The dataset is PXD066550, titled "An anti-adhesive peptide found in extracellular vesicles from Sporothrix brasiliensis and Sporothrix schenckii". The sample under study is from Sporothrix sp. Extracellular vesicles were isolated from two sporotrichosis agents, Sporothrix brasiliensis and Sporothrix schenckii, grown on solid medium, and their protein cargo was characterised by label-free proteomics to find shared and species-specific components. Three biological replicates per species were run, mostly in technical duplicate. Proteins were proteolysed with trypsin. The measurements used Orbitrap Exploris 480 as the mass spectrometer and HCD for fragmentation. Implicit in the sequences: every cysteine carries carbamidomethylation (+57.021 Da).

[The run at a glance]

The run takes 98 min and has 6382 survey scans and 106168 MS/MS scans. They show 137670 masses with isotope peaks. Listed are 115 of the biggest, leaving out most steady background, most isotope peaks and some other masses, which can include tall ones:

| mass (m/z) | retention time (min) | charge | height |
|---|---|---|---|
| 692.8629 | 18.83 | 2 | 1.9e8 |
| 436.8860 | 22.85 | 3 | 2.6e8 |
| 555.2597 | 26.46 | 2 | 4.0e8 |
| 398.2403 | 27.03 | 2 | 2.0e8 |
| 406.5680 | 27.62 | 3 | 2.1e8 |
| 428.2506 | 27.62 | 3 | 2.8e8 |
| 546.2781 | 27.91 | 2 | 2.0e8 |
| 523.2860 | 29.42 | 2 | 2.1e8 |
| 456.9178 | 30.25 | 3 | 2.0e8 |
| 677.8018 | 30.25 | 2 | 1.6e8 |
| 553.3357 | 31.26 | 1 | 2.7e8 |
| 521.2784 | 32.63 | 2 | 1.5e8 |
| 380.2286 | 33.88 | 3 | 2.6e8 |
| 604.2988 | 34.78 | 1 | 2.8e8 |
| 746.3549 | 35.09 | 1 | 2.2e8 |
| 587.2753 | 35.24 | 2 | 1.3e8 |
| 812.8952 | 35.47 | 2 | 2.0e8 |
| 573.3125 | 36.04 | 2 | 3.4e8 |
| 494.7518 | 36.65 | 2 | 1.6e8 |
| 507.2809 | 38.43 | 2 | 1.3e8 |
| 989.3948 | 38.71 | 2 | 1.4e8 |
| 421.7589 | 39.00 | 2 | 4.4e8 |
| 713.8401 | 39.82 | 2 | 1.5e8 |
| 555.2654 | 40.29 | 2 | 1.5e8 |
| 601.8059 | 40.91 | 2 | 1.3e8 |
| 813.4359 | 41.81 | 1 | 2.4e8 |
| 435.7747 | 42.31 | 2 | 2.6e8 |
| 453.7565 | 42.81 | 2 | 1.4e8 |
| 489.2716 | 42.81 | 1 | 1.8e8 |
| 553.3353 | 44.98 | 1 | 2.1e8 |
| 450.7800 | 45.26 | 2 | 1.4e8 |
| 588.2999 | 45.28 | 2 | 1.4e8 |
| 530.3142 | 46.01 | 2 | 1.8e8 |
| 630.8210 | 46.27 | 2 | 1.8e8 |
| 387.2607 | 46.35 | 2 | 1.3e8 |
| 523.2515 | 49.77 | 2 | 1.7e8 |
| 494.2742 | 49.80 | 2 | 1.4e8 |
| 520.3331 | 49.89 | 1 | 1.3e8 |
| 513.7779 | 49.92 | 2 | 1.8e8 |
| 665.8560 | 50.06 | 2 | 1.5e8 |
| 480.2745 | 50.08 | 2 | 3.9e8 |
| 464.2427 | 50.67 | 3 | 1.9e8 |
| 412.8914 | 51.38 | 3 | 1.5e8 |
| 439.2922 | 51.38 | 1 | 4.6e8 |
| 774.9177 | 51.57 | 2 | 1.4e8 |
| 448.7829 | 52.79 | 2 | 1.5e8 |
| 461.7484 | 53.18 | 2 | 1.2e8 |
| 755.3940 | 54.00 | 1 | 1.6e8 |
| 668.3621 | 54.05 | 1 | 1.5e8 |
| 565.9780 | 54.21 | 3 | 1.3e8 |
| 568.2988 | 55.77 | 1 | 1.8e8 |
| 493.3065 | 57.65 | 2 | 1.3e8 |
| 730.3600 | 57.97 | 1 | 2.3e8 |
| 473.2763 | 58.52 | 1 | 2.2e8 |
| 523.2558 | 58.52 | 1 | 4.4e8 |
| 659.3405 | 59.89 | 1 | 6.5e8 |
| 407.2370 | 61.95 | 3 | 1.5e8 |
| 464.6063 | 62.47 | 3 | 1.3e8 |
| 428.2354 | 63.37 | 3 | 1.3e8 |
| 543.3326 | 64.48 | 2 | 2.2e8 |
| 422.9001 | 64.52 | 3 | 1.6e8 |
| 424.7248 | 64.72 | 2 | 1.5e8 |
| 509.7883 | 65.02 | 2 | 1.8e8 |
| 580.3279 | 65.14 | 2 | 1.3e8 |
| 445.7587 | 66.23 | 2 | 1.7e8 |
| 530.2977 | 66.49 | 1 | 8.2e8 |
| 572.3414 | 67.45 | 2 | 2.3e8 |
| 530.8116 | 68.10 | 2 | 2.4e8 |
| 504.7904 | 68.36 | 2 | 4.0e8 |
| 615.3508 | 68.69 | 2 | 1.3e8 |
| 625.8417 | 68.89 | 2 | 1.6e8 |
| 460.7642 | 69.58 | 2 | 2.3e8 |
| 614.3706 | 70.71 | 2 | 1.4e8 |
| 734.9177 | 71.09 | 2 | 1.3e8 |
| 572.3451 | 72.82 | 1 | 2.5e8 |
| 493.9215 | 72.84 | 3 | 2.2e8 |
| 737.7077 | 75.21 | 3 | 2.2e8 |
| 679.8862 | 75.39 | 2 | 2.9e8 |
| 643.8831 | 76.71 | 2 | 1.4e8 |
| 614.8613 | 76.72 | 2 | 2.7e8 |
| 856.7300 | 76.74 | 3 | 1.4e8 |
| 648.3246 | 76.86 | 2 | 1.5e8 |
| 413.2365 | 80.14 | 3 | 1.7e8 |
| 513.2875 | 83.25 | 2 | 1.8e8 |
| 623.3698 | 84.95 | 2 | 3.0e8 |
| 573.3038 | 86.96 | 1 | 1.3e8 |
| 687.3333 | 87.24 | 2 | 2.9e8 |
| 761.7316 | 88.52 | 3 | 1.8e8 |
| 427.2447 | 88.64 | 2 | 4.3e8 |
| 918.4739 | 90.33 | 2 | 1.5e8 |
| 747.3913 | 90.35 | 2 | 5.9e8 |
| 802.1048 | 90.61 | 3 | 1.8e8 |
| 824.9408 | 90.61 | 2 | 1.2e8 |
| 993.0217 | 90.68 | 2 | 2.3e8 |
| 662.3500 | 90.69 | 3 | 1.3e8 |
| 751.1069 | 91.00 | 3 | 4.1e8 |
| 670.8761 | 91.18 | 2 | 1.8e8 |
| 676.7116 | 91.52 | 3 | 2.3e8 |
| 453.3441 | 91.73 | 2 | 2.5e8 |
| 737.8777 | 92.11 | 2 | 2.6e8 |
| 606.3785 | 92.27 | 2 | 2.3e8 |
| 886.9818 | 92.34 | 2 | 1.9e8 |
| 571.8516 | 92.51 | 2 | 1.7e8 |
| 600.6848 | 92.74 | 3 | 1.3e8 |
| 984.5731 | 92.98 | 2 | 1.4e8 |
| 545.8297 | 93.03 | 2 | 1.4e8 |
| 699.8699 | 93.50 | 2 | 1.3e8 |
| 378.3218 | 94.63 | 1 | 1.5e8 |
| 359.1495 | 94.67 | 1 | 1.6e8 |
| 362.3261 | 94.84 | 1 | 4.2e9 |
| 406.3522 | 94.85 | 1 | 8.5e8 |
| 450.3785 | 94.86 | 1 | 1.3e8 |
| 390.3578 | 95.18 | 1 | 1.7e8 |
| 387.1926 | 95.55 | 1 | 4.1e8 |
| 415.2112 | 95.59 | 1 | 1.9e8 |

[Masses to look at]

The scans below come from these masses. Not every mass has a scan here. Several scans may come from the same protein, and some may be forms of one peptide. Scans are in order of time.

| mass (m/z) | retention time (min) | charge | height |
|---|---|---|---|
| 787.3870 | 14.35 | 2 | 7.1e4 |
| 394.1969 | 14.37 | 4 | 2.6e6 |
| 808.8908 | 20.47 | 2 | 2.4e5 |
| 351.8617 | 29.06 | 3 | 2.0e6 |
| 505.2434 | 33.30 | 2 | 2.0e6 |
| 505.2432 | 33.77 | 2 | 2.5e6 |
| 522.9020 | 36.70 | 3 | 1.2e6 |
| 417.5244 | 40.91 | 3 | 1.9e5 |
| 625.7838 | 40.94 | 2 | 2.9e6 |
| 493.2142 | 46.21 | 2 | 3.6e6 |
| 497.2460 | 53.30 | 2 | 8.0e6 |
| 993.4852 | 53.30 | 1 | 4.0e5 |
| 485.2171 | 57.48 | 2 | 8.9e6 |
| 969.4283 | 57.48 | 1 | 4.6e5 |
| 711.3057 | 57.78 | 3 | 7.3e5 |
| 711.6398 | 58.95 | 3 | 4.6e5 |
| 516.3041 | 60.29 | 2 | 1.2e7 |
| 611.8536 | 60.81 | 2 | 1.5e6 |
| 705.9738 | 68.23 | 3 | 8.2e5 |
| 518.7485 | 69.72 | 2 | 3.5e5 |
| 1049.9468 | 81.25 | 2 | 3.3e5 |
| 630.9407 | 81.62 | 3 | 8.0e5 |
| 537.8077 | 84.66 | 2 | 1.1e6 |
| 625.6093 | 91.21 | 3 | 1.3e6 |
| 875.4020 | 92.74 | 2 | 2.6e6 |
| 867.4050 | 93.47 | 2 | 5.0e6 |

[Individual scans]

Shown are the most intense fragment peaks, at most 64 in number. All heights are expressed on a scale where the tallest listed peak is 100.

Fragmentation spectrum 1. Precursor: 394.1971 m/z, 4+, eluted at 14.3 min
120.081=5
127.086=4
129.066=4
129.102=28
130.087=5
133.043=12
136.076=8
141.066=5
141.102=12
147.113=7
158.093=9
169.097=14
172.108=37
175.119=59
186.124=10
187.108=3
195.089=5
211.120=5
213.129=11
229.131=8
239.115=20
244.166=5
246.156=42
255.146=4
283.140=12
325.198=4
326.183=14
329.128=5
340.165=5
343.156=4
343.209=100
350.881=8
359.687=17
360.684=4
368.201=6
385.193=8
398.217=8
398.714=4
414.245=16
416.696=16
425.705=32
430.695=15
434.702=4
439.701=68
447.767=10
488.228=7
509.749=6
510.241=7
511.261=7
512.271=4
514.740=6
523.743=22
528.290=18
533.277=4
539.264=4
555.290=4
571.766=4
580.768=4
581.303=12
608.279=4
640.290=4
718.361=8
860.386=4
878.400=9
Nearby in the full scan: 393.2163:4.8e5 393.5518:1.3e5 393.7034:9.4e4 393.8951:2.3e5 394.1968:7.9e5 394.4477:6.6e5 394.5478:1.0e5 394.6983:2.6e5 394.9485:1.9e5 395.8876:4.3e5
Best hit: HTTIQHCPANAPAR
Confidence in the match: 99%
Source protein: O-glycoside alpha-1,2-mannosyltransferase 4 (omh4, A0ABP0D223, Sporothrix eucalyptigena)
Ion assignments:
- Imm-C(cam), 133.043
- int(PA-28), 141.102
- y1-17, 158.093
- int(PA), 169.097
- y3^2+, 172.108
- y1, 175.119
- a2, 211.120
- y2-17, 229.131
- b2, 239.115
- y2, 246.156
- int(PAN), 283.140
- y3-18, 325.198
- y3-17, 326.183
- int(CPA), 329.128
- b3, 340.165
- y3, 343.209
- b6^2+, 359.687
- y4, 414.245
- b7-18^2+, 430.695
- b7^2+, 439.701
- b8^2+, 488.228
- y5-17, 511.261
- b9-18^2+, 514.740
- b9^2+, 523.743
- y5, 528.290
- b10-18^2+, 571.766
- b10^2+, 580.768
- b5, 581.303
- b6, 718.361
- b7-18, 860.386
- b7, 878.400

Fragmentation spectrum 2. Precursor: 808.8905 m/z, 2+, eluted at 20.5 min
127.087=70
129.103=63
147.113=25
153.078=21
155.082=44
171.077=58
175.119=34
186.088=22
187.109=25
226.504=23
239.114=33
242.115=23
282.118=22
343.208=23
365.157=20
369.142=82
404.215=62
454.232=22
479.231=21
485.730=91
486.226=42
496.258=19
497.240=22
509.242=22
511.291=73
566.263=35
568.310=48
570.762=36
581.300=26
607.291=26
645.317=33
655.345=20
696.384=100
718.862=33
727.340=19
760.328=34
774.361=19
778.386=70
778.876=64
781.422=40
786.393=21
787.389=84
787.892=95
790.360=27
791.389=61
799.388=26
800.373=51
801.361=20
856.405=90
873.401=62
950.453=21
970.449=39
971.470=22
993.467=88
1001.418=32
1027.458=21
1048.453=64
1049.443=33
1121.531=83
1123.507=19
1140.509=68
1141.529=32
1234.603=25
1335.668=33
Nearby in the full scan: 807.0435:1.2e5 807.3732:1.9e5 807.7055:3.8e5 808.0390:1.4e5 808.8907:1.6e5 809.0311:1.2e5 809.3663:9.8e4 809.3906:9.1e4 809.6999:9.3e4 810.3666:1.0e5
Relative to scan 1, this peptide measures about 43.01 Da heavier. Shared peaks include scan 1's y1 and y3. Shifted by that mass: that scan's b2 to 282.118.
Best hit: [+43.0058]-HTTIQHCPANAPAR
Confidence in the match: 80%
Source protein: O-glycoside alpha-1,2-mannosyltransferase 4 (omh4, A0ABP0D223, Sporothrix eucalyptigena), if the peptide is right
Ion assignments:
- a1, 153.078
- y1, 175.119
- b2, 282.118
- y3, 343.208
- b3-18, 365.157
- b4, 496.258
- y9^2+, 497.240
- b5-17, 607.291
- y7, 696.384
- y13^2+, 718.862
- parent-17^2+, 800.373
- y8, 856.405
- y9, 993.467
- b8-17, 1001.418
- y10, 1121.531
- y11, 1234.603
- y12, 1335.668

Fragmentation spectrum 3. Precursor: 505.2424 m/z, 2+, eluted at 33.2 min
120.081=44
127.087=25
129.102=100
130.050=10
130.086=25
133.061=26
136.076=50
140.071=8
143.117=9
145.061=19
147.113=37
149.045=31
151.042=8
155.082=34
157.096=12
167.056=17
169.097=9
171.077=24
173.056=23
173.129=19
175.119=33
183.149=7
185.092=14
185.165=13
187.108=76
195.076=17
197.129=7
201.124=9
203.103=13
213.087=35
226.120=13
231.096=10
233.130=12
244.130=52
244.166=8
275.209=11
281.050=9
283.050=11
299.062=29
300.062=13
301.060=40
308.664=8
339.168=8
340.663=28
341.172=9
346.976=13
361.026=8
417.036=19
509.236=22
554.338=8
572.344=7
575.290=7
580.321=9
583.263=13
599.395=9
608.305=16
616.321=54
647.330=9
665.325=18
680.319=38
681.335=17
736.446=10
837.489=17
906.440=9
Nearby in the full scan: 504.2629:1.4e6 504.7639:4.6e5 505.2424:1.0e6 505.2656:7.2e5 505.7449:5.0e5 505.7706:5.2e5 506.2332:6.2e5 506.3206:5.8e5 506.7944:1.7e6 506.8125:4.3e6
Best hit: ETVPNM[+15.9949]FR
Confidence in the match: 95%
Source protein: O-glycoside alpha-1,2-mannosyltransferase 4 (omh4, A0ABP0D223, Sporothrix eucalyptigena)
Ion assignments:
- Imm-F, 120.081
- y1, 175.119
- a2, 203.103
- b2-18, 213.087
- b2, 231.096
- y5-64^2+, 308.664
- y5^2+, 340.663
- y4, 583.263
- y5-64, 616.321
- y5, 680.319

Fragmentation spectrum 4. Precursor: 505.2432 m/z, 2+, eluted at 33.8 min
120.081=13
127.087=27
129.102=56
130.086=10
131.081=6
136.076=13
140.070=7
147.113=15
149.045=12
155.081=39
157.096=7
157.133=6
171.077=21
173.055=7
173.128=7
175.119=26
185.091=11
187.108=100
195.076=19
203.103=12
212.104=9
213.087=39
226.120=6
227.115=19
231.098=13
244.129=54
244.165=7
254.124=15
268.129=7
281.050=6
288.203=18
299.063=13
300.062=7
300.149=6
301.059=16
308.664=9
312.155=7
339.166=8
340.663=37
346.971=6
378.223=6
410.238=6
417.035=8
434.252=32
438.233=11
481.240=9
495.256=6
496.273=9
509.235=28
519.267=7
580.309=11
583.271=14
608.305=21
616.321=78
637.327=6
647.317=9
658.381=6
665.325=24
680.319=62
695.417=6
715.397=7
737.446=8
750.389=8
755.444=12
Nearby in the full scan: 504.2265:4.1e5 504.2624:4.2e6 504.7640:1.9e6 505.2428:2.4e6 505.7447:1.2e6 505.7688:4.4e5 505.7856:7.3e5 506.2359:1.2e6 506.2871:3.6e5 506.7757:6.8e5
The same precursor as scan 3. Recurring here: that scan's b2, y1, y4, y5 and y5^2+.
Best hit: ETVPNM[+15.9949]FR
Confidence in the match: 99%
Source protein: O-glycoside alpha-1,2-mannosyltransferase 4 (omh4, A0ABP0D223, Sporothrix eucalyptigena)
Ion assignments:
- Imm-F, 120.081
- y1, 175.119
- a2, 203.103
- b2-18, 213.087
- b2, 231.098
- y5-64^2+, 308.664
- b3-18, 312.155
- y5^2+, 340.663
- y4-64, 519.267
- y4, 583.271
- y5-64, 616.321
- y5, 680.319

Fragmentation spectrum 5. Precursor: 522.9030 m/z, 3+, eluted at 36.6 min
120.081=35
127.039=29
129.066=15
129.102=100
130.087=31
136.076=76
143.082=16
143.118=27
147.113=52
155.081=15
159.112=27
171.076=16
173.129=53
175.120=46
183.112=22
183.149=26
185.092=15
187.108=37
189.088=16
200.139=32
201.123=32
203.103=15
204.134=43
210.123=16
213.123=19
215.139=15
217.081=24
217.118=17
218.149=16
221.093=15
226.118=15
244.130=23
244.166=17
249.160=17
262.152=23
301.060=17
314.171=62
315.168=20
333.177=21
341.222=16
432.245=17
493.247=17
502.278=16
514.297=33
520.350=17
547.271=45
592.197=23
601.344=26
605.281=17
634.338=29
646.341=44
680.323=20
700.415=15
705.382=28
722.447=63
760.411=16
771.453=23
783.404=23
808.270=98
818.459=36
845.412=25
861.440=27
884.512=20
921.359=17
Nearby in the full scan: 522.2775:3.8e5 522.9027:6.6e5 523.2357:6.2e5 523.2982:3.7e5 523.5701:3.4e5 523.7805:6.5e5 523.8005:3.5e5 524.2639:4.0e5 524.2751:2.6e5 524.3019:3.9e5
Best hit: CRCDTDIVDVEGK
Confidence in the match: 99%
Source protein: O-glycoside alpha-1,2-mannosyltransferase 4 (omh4, A0ABP0D223, Sporothrix eucalyptigena)
Ion assignments:
- y1-18, 129.102
- y1-17, 130.087
- y1, 147.113
- y2-17, 187.108
- y2, 204.134
- int(VDV), 314.171
- y3-18, 315.168
- y3, 333.177
- y4, 432.245
- y5, 547.271
- b4, 592.197
- y6, 646.341
- b6, 808.270
- b7, 921.359

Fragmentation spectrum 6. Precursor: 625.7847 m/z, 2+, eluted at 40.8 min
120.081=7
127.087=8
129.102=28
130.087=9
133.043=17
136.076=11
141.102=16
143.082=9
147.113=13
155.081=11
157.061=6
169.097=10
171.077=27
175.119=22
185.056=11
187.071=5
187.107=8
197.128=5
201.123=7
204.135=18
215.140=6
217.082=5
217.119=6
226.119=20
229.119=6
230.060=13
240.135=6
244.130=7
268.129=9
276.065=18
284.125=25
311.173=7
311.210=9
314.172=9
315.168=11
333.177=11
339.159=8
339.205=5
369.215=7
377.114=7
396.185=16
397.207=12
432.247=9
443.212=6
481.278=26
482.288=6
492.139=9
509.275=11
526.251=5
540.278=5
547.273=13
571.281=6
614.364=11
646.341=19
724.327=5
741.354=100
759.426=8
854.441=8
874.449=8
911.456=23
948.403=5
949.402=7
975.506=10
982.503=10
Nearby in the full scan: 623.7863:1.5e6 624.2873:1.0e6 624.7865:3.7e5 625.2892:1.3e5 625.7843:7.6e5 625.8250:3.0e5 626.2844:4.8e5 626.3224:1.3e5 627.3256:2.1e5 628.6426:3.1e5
Against scan 5, the neutral mass is about 316.13 Da lighter. The peaks in common include scan 5's y1, y2, y3, y4, y5 and y6. Moved by the same mass: that scan's b4 to 276.065 (b2 here), b6 to 492.139 (b4 here).
Best hit: CDTDIVDVEGK
Confidence in the match: 99%
Source protein: O-glycoside alpha-1,2-mannosyltransferase 4 (omh4, A0ABP0D223, Sporothrix eucalyptigena)
Ion assignments:
- y1-18, 129.102
- y1-17, 130.087
- a1, 133.043
- y1, 147.113
- y2-17, 187.107
- y2, 204.135
- b2, 276.065
- int(VDV), 314.172
- y3-18, 315.168
- y3, 333.177
- b3, 377.114
- y4, 432.247
- int(DIVD), 443.212
- b4, 492.139
- y5, 547.273
- y6, 646.341
- y7, 759.426
- y8, 874.449
- y9, 975.506

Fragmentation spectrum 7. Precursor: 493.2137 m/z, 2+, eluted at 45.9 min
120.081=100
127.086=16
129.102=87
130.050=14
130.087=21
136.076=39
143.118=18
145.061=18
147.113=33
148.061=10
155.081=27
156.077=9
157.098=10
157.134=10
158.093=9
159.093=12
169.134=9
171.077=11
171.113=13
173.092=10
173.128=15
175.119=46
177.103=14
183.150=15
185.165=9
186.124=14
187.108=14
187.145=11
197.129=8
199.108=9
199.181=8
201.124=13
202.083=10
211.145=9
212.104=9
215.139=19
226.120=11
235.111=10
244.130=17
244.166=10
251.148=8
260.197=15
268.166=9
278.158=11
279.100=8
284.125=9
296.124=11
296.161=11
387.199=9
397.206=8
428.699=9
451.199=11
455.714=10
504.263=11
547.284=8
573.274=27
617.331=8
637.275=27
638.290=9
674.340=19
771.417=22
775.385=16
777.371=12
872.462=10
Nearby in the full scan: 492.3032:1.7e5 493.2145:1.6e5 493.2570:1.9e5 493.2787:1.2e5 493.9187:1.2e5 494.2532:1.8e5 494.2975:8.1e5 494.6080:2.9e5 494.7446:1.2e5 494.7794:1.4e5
Best hit: SGGFWM[+15.9949]ER
Confidence in the match: 99%
Source protein: O-glycoside alpha-1,2-mannosyltransferase 4 (omh4, A0ABP0D223, Sporothrix eucalyptigena)
Ion assignments:
- Imm-F, 120.081
- b2, 145.061
- y1-17, 158.093
- Imm-W, 159.093
- y1, 175.119
- b3, 202.083
- y3-64, 387.199
- y3, 451.199
- y4-64, 573.274
- y4, 637.275
- y6-64, 777.371

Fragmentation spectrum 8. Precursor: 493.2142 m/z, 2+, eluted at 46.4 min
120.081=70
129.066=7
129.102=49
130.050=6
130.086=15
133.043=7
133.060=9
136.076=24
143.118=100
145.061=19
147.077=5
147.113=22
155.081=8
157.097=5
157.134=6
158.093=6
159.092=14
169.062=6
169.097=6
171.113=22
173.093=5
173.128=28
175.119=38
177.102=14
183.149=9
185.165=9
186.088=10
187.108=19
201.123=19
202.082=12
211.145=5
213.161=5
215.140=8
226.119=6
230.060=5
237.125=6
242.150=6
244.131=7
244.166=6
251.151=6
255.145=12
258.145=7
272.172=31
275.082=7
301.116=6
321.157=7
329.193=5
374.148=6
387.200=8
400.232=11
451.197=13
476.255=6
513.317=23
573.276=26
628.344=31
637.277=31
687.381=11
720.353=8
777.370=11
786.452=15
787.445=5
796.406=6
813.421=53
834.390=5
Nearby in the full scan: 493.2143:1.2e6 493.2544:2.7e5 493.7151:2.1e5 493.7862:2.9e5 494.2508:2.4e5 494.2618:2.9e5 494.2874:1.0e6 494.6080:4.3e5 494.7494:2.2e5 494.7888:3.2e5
Same precursor as scan 7. Recurring here: that scan's b2, b3, y1, y3 and y4.
Best hit: SGGFWM[+15.9949]ER
Confidence in the match: 99%
Source protein: O-glycoside alpha-1,2-mannosyltransferase 4 (omh4, A0ABP0D223, Sporothrix eucalyptigena)
Ion assignments:
- Imm-F, 120.081
- b2, 145.061
- y1-17, 158.093
- Imm-W, 159.092
- y1, 175.119
- b3, 202.082
- y3-64, 387.200
- y3, 451.197
- y4-64, 573.276
- y4, 637.277
- y6-64, 777.370
- y7-64, 834.390

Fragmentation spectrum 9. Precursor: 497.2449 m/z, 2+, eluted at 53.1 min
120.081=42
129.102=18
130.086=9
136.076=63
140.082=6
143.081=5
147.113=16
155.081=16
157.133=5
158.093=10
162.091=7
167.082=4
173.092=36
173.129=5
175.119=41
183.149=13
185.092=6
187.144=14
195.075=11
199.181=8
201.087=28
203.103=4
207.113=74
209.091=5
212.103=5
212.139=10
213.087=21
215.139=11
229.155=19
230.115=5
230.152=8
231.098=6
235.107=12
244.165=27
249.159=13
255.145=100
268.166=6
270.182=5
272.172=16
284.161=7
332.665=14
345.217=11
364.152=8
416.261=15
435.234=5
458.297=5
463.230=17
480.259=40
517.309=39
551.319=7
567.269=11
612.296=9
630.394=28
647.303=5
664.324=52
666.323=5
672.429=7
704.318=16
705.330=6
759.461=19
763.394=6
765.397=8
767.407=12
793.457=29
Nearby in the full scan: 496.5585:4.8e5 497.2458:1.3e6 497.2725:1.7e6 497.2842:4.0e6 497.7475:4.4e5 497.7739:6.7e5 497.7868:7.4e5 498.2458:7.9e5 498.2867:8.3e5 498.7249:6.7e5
Relative to scan 3, the neutral mass is about 16.00 Da lighter. Recurring here: scan 3's b2 and y1. Moved by the same mass, divided by the ion's charge: scan 3's y4 to 567.269, y5 to 664.324, y5^2+ to 332.665.
Best hit: ETVPNMFR
Confidence in the match: 95%
Source protein: O-glycoside alpha-1,2-mannosyltransferase 4 (omh4, A0ABP0D223, Sporothrix eucalyptigena)
Ion assignments:
- Imm-F, 120.081
- y1-17, 158.093
- y1, 175.119
- a2, 203.103
- b2-18, 213.087
- b2, 231.098
- y5^2+, 332.665
- y4, 567.269
- y5-17, 647.303
- y5, 664.324
- y6, 763.394

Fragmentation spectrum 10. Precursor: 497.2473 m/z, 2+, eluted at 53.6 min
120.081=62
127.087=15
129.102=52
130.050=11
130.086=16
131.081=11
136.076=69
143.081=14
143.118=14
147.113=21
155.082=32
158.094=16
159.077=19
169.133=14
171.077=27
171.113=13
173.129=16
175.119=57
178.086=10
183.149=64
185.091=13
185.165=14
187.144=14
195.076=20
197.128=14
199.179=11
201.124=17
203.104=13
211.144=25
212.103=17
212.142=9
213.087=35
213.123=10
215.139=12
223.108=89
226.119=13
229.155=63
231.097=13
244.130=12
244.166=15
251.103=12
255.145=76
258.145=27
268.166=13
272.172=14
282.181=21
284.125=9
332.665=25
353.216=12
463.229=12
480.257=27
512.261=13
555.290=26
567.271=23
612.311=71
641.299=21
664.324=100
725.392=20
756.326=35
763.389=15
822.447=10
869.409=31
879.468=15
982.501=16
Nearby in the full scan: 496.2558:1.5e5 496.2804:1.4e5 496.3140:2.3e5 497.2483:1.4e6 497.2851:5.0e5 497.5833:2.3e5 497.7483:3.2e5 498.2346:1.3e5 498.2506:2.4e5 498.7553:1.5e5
Same precursor as scan 9. The peaks in common include that scan's b2, y1, y4, y5, y5^2+ and y6.
Best hit: ETVPNMFR
Confidence in the match: 95%
Source protein: O-glycoside alpha-1,2-mannosyltransferase 4 (omh4, A0ABP0D223, Sporothrix eucalyptigena)
Ion assignments:
- Imm-F, 120.081
- y1-17, 158.094
- y1, 175.119
- a2, 203.104
- b2-18, 213.087
- b2, 231.097
- y5^2+, 332.665
- y4, 567.271
- y5, 664.324
- y6, 763.389

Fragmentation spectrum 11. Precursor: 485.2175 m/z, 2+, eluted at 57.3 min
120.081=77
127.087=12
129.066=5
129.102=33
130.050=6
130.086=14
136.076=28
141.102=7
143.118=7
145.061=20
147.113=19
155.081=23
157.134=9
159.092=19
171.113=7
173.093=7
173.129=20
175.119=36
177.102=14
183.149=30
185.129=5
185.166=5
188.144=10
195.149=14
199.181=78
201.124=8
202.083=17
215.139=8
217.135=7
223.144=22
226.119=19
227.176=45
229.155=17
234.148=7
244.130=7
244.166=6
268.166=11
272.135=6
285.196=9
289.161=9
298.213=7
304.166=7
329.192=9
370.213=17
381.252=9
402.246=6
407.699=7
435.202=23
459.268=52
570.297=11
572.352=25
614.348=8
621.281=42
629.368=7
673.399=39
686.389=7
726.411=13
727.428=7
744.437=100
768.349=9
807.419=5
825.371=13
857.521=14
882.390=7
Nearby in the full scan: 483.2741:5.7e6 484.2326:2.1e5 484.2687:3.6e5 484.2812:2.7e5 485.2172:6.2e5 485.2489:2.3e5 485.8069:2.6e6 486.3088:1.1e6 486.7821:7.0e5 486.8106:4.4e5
Compared with scan 7, this peptide measures about 15.99 Da lighter. Shared peaks include scan 7's b2, b3 and y1. Moved by the same mass: scan 7's y3 to 435.202, y4 to 621.281.
Best hit: SGGFWMER
Confidence in the match: 99%
Source protein: O-glycoside alpha-1,2-mannosyltransferase 4 (omh4, A0ABP0D223, Sporothrix eucalyptigena)
Ion assignments:
- Imm-F, 120.081
- b2, 145.061
- Imm-W, 159.092
- y1, 175.119
- b3, 202.083
- y3, 435.202
- y4, 621.281
- y5, 768.349
- y6, 825.371
- y7, 882.390

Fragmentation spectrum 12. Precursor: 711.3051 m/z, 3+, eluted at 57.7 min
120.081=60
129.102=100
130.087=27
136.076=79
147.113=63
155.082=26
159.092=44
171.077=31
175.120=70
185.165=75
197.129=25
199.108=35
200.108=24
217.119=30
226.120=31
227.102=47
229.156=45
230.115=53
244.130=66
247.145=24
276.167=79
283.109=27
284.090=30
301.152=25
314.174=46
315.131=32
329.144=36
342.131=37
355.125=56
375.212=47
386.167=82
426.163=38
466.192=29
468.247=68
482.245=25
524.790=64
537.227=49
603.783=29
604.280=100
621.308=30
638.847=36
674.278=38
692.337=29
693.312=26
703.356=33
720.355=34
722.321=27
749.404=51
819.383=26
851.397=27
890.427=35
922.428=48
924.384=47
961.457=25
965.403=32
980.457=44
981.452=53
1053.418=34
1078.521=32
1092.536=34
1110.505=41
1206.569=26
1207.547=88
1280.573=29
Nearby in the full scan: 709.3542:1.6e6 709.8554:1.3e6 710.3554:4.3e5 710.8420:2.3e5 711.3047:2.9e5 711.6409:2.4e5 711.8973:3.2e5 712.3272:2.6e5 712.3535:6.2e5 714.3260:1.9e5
Best hit: QGDAAVM[+15.9949]YGGLESYHAMCR
Confidence in the match: 90%
Source protein: O-glycoside alpha-1,2-mannosyltransferase 4 (omh4, A0ABP0D223, Sporothrix eucalyptigena)
Ion assignments:
- Imm-Y, 136.076
- y1, 175.120
- b3-18, 283.109
- b3-17, 284.090
- int(GDAA), 315.131
- b4-17, 355.125
- b5-17, 426.163
- y3, 466.192
- y4, 537.227
- y5, 674.278
- y12^2+, 722.321
- y7, 924.384
- y17-17^2+, 965.403
- y8, 1053.418
- y11, 1280.573

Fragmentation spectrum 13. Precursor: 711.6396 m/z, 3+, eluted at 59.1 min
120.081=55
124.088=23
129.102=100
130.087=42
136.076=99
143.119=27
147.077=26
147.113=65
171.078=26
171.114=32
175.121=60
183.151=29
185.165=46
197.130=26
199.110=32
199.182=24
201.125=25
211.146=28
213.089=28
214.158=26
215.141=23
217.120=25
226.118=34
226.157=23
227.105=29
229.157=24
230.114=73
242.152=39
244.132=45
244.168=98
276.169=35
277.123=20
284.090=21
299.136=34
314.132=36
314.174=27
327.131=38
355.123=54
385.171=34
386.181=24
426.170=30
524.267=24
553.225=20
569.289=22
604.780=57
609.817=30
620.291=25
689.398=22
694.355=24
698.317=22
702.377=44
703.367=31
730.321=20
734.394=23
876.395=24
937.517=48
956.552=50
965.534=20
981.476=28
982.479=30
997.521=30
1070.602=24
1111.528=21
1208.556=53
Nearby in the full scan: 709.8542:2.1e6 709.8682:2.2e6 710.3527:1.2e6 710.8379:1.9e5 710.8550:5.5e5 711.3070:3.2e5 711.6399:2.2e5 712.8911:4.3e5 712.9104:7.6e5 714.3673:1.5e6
Best hit: QGDAAVMYGGLESYHAM[+15.9949]CR selected as M+1
Confidence in the match: 40%
Other candidates: KVKCDATETTSCSECSNR (prob. 15%)
More than one sequence is compatible with the scan.
Source protein: O-glycoside alpha-1,2-mannosyltransferase 4 (omh4, A0ABP0D223, Sporothrix eucalyptigena), if the peptide is right
Ion assignments, taking the likeliest candidate:
- Imm-Y, 136.076
- y1, 175.121
- b3-17, 284.090
- b4-17, 355.123
- b5-17, 426.170
- y4, 553.225
- y12^2+, 730.321

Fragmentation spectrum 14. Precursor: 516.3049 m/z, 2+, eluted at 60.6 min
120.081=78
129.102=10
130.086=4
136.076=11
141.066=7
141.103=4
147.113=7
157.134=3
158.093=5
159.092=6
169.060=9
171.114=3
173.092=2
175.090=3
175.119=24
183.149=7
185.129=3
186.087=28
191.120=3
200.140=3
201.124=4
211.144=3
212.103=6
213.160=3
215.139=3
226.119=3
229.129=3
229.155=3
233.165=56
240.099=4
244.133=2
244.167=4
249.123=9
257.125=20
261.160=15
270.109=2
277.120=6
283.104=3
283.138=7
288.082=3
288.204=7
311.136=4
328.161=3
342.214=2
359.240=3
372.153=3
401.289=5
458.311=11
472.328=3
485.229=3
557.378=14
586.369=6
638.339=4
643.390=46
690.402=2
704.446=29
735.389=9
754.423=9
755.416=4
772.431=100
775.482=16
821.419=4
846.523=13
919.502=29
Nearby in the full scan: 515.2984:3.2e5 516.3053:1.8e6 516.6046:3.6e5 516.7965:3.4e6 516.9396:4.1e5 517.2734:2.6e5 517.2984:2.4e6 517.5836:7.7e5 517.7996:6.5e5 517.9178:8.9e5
Best hit: ANAAFVVLAR
Confidence in the match: 99%
Source protein: O-glycoside alpha-1,2-mannosyltransferase 4 (omh4, A0ABP0D223, Sporothrix eucalyptigena)
Ion assignments:
- Imm-F, 120.081
- a2, 158.093
- b2-17, 169.060
- y1, 175.119
- b2, 186.087
- a3, 229.129
- b3-17, 240.099
- b3, 257.125
- b4-17, 311.136
- b4, 328.161
- y3-17, 342.214
- y3, 359.240
- y4, 458.311
- y5, 557.378
- y6, 704.446
- y7, 775.482
- y8, 846.523

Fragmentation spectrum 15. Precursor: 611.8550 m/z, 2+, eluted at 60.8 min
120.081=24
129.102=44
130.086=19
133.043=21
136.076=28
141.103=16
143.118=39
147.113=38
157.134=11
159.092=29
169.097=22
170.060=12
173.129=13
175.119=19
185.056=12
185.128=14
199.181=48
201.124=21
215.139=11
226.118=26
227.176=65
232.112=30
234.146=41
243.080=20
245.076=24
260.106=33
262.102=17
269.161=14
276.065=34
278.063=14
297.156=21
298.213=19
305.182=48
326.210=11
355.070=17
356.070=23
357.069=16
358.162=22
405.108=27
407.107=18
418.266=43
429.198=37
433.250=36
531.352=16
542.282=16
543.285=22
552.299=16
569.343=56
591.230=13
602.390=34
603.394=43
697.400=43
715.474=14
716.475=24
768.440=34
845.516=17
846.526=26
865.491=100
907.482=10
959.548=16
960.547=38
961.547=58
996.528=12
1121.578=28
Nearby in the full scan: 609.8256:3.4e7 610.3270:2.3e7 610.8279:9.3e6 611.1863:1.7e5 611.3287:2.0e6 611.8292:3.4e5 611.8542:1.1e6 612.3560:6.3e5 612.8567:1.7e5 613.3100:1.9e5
Best hit: ILMPAGAPPSIR
Confidence in the match: 95%
Source protein: O-glycoside alpha-1,2-mannosyltransferase 4 (omh4, A0ABP0D223, Sporothrix eucalyptigena)
Ion assignments:
- y1, 175.119
- a2, 199.181
- int(PAG), 226.118
- b2, 227.176
- int(PAGA), 297.156
- y9^2+, 433.250
- y5, 569.343
- y7, 697.400
- y8, 768.440
- y9, 865.491
- y10, 996.528

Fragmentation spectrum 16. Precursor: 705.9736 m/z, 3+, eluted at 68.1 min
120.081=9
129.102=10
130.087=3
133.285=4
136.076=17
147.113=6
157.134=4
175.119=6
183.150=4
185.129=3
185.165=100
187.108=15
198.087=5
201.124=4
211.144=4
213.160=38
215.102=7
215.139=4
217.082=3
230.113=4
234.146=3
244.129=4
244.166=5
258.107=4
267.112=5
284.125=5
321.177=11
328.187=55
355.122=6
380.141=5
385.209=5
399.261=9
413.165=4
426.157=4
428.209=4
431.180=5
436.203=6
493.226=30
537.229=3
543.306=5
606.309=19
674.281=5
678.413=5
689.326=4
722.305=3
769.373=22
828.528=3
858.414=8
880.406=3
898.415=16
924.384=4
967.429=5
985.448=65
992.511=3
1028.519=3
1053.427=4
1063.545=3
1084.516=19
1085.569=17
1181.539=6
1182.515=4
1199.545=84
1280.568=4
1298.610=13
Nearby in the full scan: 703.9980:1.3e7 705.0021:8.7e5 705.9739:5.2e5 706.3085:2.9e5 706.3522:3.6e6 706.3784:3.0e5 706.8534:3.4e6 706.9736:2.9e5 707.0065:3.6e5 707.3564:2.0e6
Compared with scan 12, the neutral mass is about 15.99 Da lighter. Recurring here: that scan's y1, y4, y5, y7 and y8.
Best hit: QGDAAVMYGGLESYHAMCR
Confidence in the match: 90%
Source protein: O-glycoside alpha-1,2-mannosyltransferase 4 (omh4, A0ABP0D223, Sporothrix eucalyptigena)
Ion assignments:
- Imm-Y, 136.076
- y1, 175.119
- b4-17, 355.122
- y4, 537.229
- y5, 674.281
- y7, 924.384
- y8, 1053.427
Probably co-isolated: IVDVSEYLGDSSK, 2+, precursor 706.35. Ions: y1 147.113, b2 213.160, y2 234.146, y3 321.177, b3 328.187, y4 436.203, y5 493.226, y6 606.309, y7 769.373, y8 898.415, y9 985.448, y10 1084.516, y11 1199.545, y12 1298.610

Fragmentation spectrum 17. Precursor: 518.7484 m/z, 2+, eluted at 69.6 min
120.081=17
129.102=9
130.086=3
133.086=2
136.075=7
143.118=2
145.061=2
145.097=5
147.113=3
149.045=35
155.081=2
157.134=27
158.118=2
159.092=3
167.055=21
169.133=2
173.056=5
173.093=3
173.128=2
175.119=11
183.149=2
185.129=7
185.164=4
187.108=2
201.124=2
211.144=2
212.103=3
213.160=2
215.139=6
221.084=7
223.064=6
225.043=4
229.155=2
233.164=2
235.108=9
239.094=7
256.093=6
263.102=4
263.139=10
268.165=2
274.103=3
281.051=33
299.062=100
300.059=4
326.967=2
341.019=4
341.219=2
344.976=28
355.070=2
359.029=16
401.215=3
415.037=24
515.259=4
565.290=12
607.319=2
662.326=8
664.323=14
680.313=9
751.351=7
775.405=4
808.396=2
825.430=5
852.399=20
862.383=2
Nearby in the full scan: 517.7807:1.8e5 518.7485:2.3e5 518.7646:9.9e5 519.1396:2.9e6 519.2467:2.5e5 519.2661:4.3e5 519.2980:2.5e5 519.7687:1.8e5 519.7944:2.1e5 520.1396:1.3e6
Best hit: no reliable match

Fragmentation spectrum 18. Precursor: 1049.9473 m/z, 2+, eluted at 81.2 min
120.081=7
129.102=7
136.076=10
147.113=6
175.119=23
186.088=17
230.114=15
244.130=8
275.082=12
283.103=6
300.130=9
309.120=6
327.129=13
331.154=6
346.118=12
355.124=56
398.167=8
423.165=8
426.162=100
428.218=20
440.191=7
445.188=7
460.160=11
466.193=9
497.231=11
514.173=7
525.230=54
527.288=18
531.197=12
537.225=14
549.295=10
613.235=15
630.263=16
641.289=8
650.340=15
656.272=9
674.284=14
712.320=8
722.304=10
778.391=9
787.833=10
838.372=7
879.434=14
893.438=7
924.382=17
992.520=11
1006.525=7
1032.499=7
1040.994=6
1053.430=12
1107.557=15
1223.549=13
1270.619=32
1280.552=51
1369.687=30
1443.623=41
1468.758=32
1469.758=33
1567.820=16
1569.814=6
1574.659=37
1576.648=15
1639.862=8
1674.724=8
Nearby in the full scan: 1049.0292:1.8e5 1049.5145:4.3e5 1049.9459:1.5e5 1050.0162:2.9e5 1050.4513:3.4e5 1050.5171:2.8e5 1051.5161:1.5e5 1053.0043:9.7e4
Against scan 16, this peptide measures about 17.02 Da lighter. The peaks in common include that scan's y1, y4, y5, y7 and y8.
Best hit: [-17.0265]-QGDAAVMYGGLESYHAMCR
Confidence in the match: 99%
Source protein: O-glycoside alpha-1,2-mannosyltransferase 4 (omh4, A0ABP0D223, Sporothrix eucalyptigena)
Ion assignments:
- Imm-Y, 136.076
- y1, 175.119
- a4, 327.129
- b4, 355.124
- a5, 398.167
- b5, 426.162
- y3, 466.193
- b6, 525.230
- y4, 537.225
- b7, 656.272
- y5, 674.284
- y12^2+, 722.304
- y13^2+, 787.833
- y7, 924.382
- y8, 1053.430
- y11, 1280.552
- y12, 1443.623
- y13, 1574.659

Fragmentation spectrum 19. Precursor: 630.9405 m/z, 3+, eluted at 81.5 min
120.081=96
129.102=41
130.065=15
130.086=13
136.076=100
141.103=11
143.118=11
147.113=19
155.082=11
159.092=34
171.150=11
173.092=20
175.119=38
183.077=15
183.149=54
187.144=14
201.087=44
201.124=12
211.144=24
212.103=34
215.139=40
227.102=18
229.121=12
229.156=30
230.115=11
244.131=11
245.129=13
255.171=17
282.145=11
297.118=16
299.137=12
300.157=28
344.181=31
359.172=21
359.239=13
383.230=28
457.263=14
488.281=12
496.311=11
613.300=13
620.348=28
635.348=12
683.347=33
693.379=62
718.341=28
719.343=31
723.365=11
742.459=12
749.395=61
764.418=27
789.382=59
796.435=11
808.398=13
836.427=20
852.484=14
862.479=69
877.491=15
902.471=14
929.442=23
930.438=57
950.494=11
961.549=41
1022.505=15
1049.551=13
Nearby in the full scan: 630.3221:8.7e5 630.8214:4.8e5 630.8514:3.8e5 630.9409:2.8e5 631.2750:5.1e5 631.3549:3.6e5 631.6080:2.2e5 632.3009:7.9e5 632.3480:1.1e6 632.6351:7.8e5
Best hit: YNM[+15.9949]CHFWSNFEIAR
Confidence in the match: 99%
Source protein: O-glycoside alpha-1,2-mannosyltransferase 4 (omh4, A0ABP0D223, Sporothrix eucalyptigena)
Ion assignments:
- Imm-F, 120.081
- Imm-Y, 136.076
- Imm-W, 159.092
- y1, 175.119
- y3, 359.239
- y4, 488.281
- y5, 635.348
- y6, 749.395
- y7, 836.427
- y8, 1022.505
Probably co-isolated: EAVVLEANFLR, 2+, precursor 630.85. Ions: b2 201.087, b3 300.157, y5 620.348, y7 862.479, y8 961.549

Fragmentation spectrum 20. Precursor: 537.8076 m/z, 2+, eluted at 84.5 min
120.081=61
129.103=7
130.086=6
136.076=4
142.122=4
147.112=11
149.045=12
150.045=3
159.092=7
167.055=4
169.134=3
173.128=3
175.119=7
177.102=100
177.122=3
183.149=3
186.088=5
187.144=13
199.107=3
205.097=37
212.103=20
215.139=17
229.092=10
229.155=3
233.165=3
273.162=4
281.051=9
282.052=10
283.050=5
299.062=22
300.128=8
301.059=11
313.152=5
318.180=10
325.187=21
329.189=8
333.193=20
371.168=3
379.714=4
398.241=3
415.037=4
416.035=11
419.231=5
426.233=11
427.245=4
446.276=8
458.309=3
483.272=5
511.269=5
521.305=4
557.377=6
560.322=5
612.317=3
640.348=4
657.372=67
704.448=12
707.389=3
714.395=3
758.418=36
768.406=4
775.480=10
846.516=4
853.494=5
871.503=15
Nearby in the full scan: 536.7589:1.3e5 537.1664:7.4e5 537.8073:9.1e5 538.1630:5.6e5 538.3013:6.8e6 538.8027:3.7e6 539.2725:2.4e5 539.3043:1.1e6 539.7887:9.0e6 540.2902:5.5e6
Compared with scan 14, this peptide measures about 43.01 Da heavier. Recurring here: scan 14's y1, y4, y5, y6, y7 and y8. Shifted by that mass: that scan's b2 to 229.092, b3 to 300.128, b4 to 371.168.
Best hit: [+43.0058]-ANAAFVVLAR
Confidence in the match: 70%
Source protein: O-glycoside alpha-1,2-mannosyltransferase 4 (omh4, A0ABP0D223, Sporothrix eucalyptigena), if the peptide is right
Ion assignments:
- Imm-F, 120.081
- y1, 175.119
- b2, 229.092
- b3, 300.128
- b4, 371.168
- y4, 458.309
- y5, 557.377
- y6, 704.448
- y7, 775.480
- y8, 846.516

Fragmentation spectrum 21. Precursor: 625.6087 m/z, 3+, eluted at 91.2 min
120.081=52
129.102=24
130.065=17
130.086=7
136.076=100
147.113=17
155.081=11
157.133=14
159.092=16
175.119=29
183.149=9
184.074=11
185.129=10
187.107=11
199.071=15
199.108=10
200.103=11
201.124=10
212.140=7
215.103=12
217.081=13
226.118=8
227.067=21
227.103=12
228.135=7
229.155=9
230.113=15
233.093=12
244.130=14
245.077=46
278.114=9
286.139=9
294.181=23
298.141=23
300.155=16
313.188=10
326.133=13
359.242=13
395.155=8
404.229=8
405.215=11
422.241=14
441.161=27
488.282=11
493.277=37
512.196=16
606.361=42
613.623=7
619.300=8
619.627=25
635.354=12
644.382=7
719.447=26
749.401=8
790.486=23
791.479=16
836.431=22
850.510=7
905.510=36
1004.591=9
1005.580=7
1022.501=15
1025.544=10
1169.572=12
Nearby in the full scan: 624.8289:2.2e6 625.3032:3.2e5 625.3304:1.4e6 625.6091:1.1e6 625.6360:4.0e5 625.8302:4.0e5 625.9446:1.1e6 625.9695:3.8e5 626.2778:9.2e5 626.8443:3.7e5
Compared with scan 19, the neutral mass is about 16.00 Da lighter. The peaks in common include scan 19's y1, y3, y4, y5, y6, y7 and y8.
Best hit: YNMCHFWSNFEIAR
Confidence in the match: 99%
Source protein: O-glycoside alpha-1,2-mannosyltransferase 4 (omh4, A0ABP0D223, Sporothrix eucalyptigena)
Ion assignments:
- Imm-F, 120.081
- Imm-Y, 136.076
- Imm-W, 159.092
- y1, 175.119
- b2, 278.114
- y3, 359.242
- y4, 488.282
- y5, 635.354
- y6, 749.401
- y7, 836.431
- y8, 1022.501
- y9, 1169.572

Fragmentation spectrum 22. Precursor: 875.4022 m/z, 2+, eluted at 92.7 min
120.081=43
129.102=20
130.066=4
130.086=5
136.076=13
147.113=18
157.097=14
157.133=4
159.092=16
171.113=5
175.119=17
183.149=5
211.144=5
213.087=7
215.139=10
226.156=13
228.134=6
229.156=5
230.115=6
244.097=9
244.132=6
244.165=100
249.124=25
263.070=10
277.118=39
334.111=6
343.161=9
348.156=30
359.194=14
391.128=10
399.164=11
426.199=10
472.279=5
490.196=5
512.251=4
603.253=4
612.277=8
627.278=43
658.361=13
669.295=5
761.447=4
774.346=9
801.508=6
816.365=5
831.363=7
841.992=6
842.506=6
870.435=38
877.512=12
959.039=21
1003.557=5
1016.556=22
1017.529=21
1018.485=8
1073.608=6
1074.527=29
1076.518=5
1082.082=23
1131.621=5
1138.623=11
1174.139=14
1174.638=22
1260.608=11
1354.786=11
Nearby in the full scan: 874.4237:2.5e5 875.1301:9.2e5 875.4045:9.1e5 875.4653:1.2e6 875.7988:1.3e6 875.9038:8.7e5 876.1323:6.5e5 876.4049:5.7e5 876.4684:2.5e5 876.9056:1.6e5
Best hit: VGADM[+15.9949]WGFPDWIDPK
Confidence in the match: 99%
Source protein: O-glycoside alpha-1,2-mannosyltransferase 4 (omh4, A0ABP0D223, Sporothrix eucalyptigena)
Ion assignments:
- Imm-F, 120.081
- a2, 129.102
- y1-17, 130.086
- y1, 147.113
- b2, 157.097
- Imm-W, 159.092
- y2-18, 226.156
- b3, 228.134
- y2, 244.165
- b4, 343.161
- y3, 359.194
- int(GADM[+15.9949]), 391.128
- int(PDW), 399.164
- b5-64, 426.199
- y4, 472.279
- b5, 490.196
- int(PDWI), 512.251
- b6-64, 612.277
- int(PDWID), 627.278
- y5, 658.361
- b7-64, 669.295
- b8-64, 816.365
- y7, 870.435
- y9, 1074.527
- y10, 1260.608

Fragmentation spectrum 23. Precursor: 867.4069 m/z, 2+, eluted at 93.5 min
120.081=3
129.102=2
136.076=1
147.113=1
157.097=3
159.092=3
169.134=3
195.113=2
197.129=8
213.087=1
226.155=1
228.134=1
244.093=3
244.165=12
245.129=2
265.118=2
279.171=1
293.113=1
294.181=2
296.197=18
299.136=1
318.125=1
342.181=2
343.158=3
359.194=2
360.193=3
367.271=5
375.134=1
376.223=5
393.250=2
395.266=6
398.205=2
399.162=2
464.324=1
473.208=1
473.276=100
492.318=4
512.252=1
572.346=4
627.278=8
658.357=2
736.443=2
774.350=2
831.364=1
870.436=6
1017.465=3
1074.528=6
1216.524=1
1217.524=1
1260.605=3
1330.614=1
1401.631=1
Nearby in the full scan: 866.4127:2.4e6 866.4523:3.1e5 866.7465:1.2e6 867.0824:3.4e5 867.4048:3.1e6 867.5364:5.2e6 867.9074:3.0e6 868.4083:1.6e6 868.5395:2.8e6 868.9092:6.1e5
Relative to scan 22, this peptide measures about 15.99 Da lighter. Recurring here: that scan's b4, y1, y2, y3, y5, y7, y9 and y10.
Best hit: VGADMWGFPDWIDPK
Confidence in the match: 99%
Source protein: O-glycoside alpha-1,2-mannosyltransferase 4 (omh4, A0ABP0D223, Sporothrix eucalyptigena)
Ion assignments:
- Imm-F, 120.081
- a2, 129.102
- y1, 147.113
- b2, 157.097
- Imm-W, 159.092
- y2-18, 226.155
- b3, 228.134
- y2, 244.165
- b4, 343.158
- y3, 359.194
- y5, 658.357
- y7, 870.436
- y9, 1074.528
- y10, 1260.605

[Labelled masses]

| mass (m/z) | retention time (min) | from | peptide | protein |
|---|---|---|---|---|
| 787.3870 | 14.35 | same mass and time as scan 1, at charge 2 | HTTIQHCPANAPAR | omh4 |
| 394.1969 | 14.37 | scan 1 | HTTIQHCPANAPAR | omh4 |
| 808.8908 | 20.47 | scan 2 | [+43.0058]-HTTIQHCPANAPAR (uncertain) | omh4, if the peptide is right |
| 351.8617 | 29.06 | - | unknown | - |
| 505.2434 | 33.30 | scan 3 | ETVPNM[+15.9949]FR | omh4 |
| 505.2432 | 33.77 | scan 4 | ETVPNM[+15.9949]FR | omh4 |
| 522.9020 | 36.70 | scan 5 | CRCDTDIVDVEGK | omh4 |
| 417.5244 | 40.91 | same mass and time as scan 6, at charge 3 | CDTDIVDVEGK | omh4 |
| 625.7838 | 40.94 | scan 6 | CDTDIVDVEGK | omh4 |
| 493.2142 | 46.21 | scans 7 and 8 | SGGFWM[+15.9949]ER | omh4 |
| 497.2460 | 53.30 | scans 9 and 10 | ETVPNMFR | omh4 |
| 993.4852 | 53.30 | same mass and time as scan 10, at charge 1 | ETVPNMFR | omh4 |
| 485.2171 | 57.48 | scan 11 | SGGFWMER | omh4 |
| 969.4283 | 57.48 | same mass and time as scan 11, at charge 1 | SGGFWMER | omh4 |
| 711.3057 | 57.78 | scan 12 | QGDAAVM[+15.9949]YGGLESYHAMCR | omh4 |
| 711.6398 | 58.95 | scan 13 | QGDAAVMYGGLESYHAM[+15.9949]CR selected as M+1 (only a guess) | omh4, if the peptide is right |
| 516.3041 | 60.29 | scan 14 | ANAAFVVLAR | omh4 |
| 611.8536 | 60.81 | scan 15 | ILMPAGAPPSIR | omh4 |
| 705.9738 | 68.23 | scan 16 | QGDAAVMYGGLESYHAMCR | omh4 |
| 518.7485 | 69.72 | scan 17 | unknown | - |
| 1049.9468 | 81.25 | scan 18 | [-17.0265]-QGDAAVMYGGLESYHAMCR | omh4 |
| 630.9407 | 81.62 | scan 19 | YNM[+15.9949]CHFWSNFEIAR | omh4 |
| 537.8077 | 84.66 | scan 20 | [+43.0058]-ANAAFVVLAR (uncertain) | omh4, if the peptide is right |
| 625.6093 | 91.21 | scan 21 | YNMCHFWSNFEIAR | omh4 |
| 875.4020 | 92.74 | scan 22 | VGADM[+15.9949]WGFPDWIDPK | omh4 |
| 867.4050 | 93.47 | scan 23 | VGADMWGFPDWIDPK | omh4 |

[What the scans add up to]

- Scans 1, 3, 4, 5, 6, 7, 8, 9, 10, 11, 12, 14, 15, 16, 18, 19, 21, 22 and 23: 10 peptides of O-glycoside alpha-1,2-mannosyltransferase 4 (omh4, A0ABP0D223, Sporothrix eucalyptigena). These scans cover residues 87-98, 122-131, 186-200, 209-227, 284-291, 359-372, 391-398, 428-441 and 481-493 of its 511 residues. Scans 2, 13 and 20 may belong here too.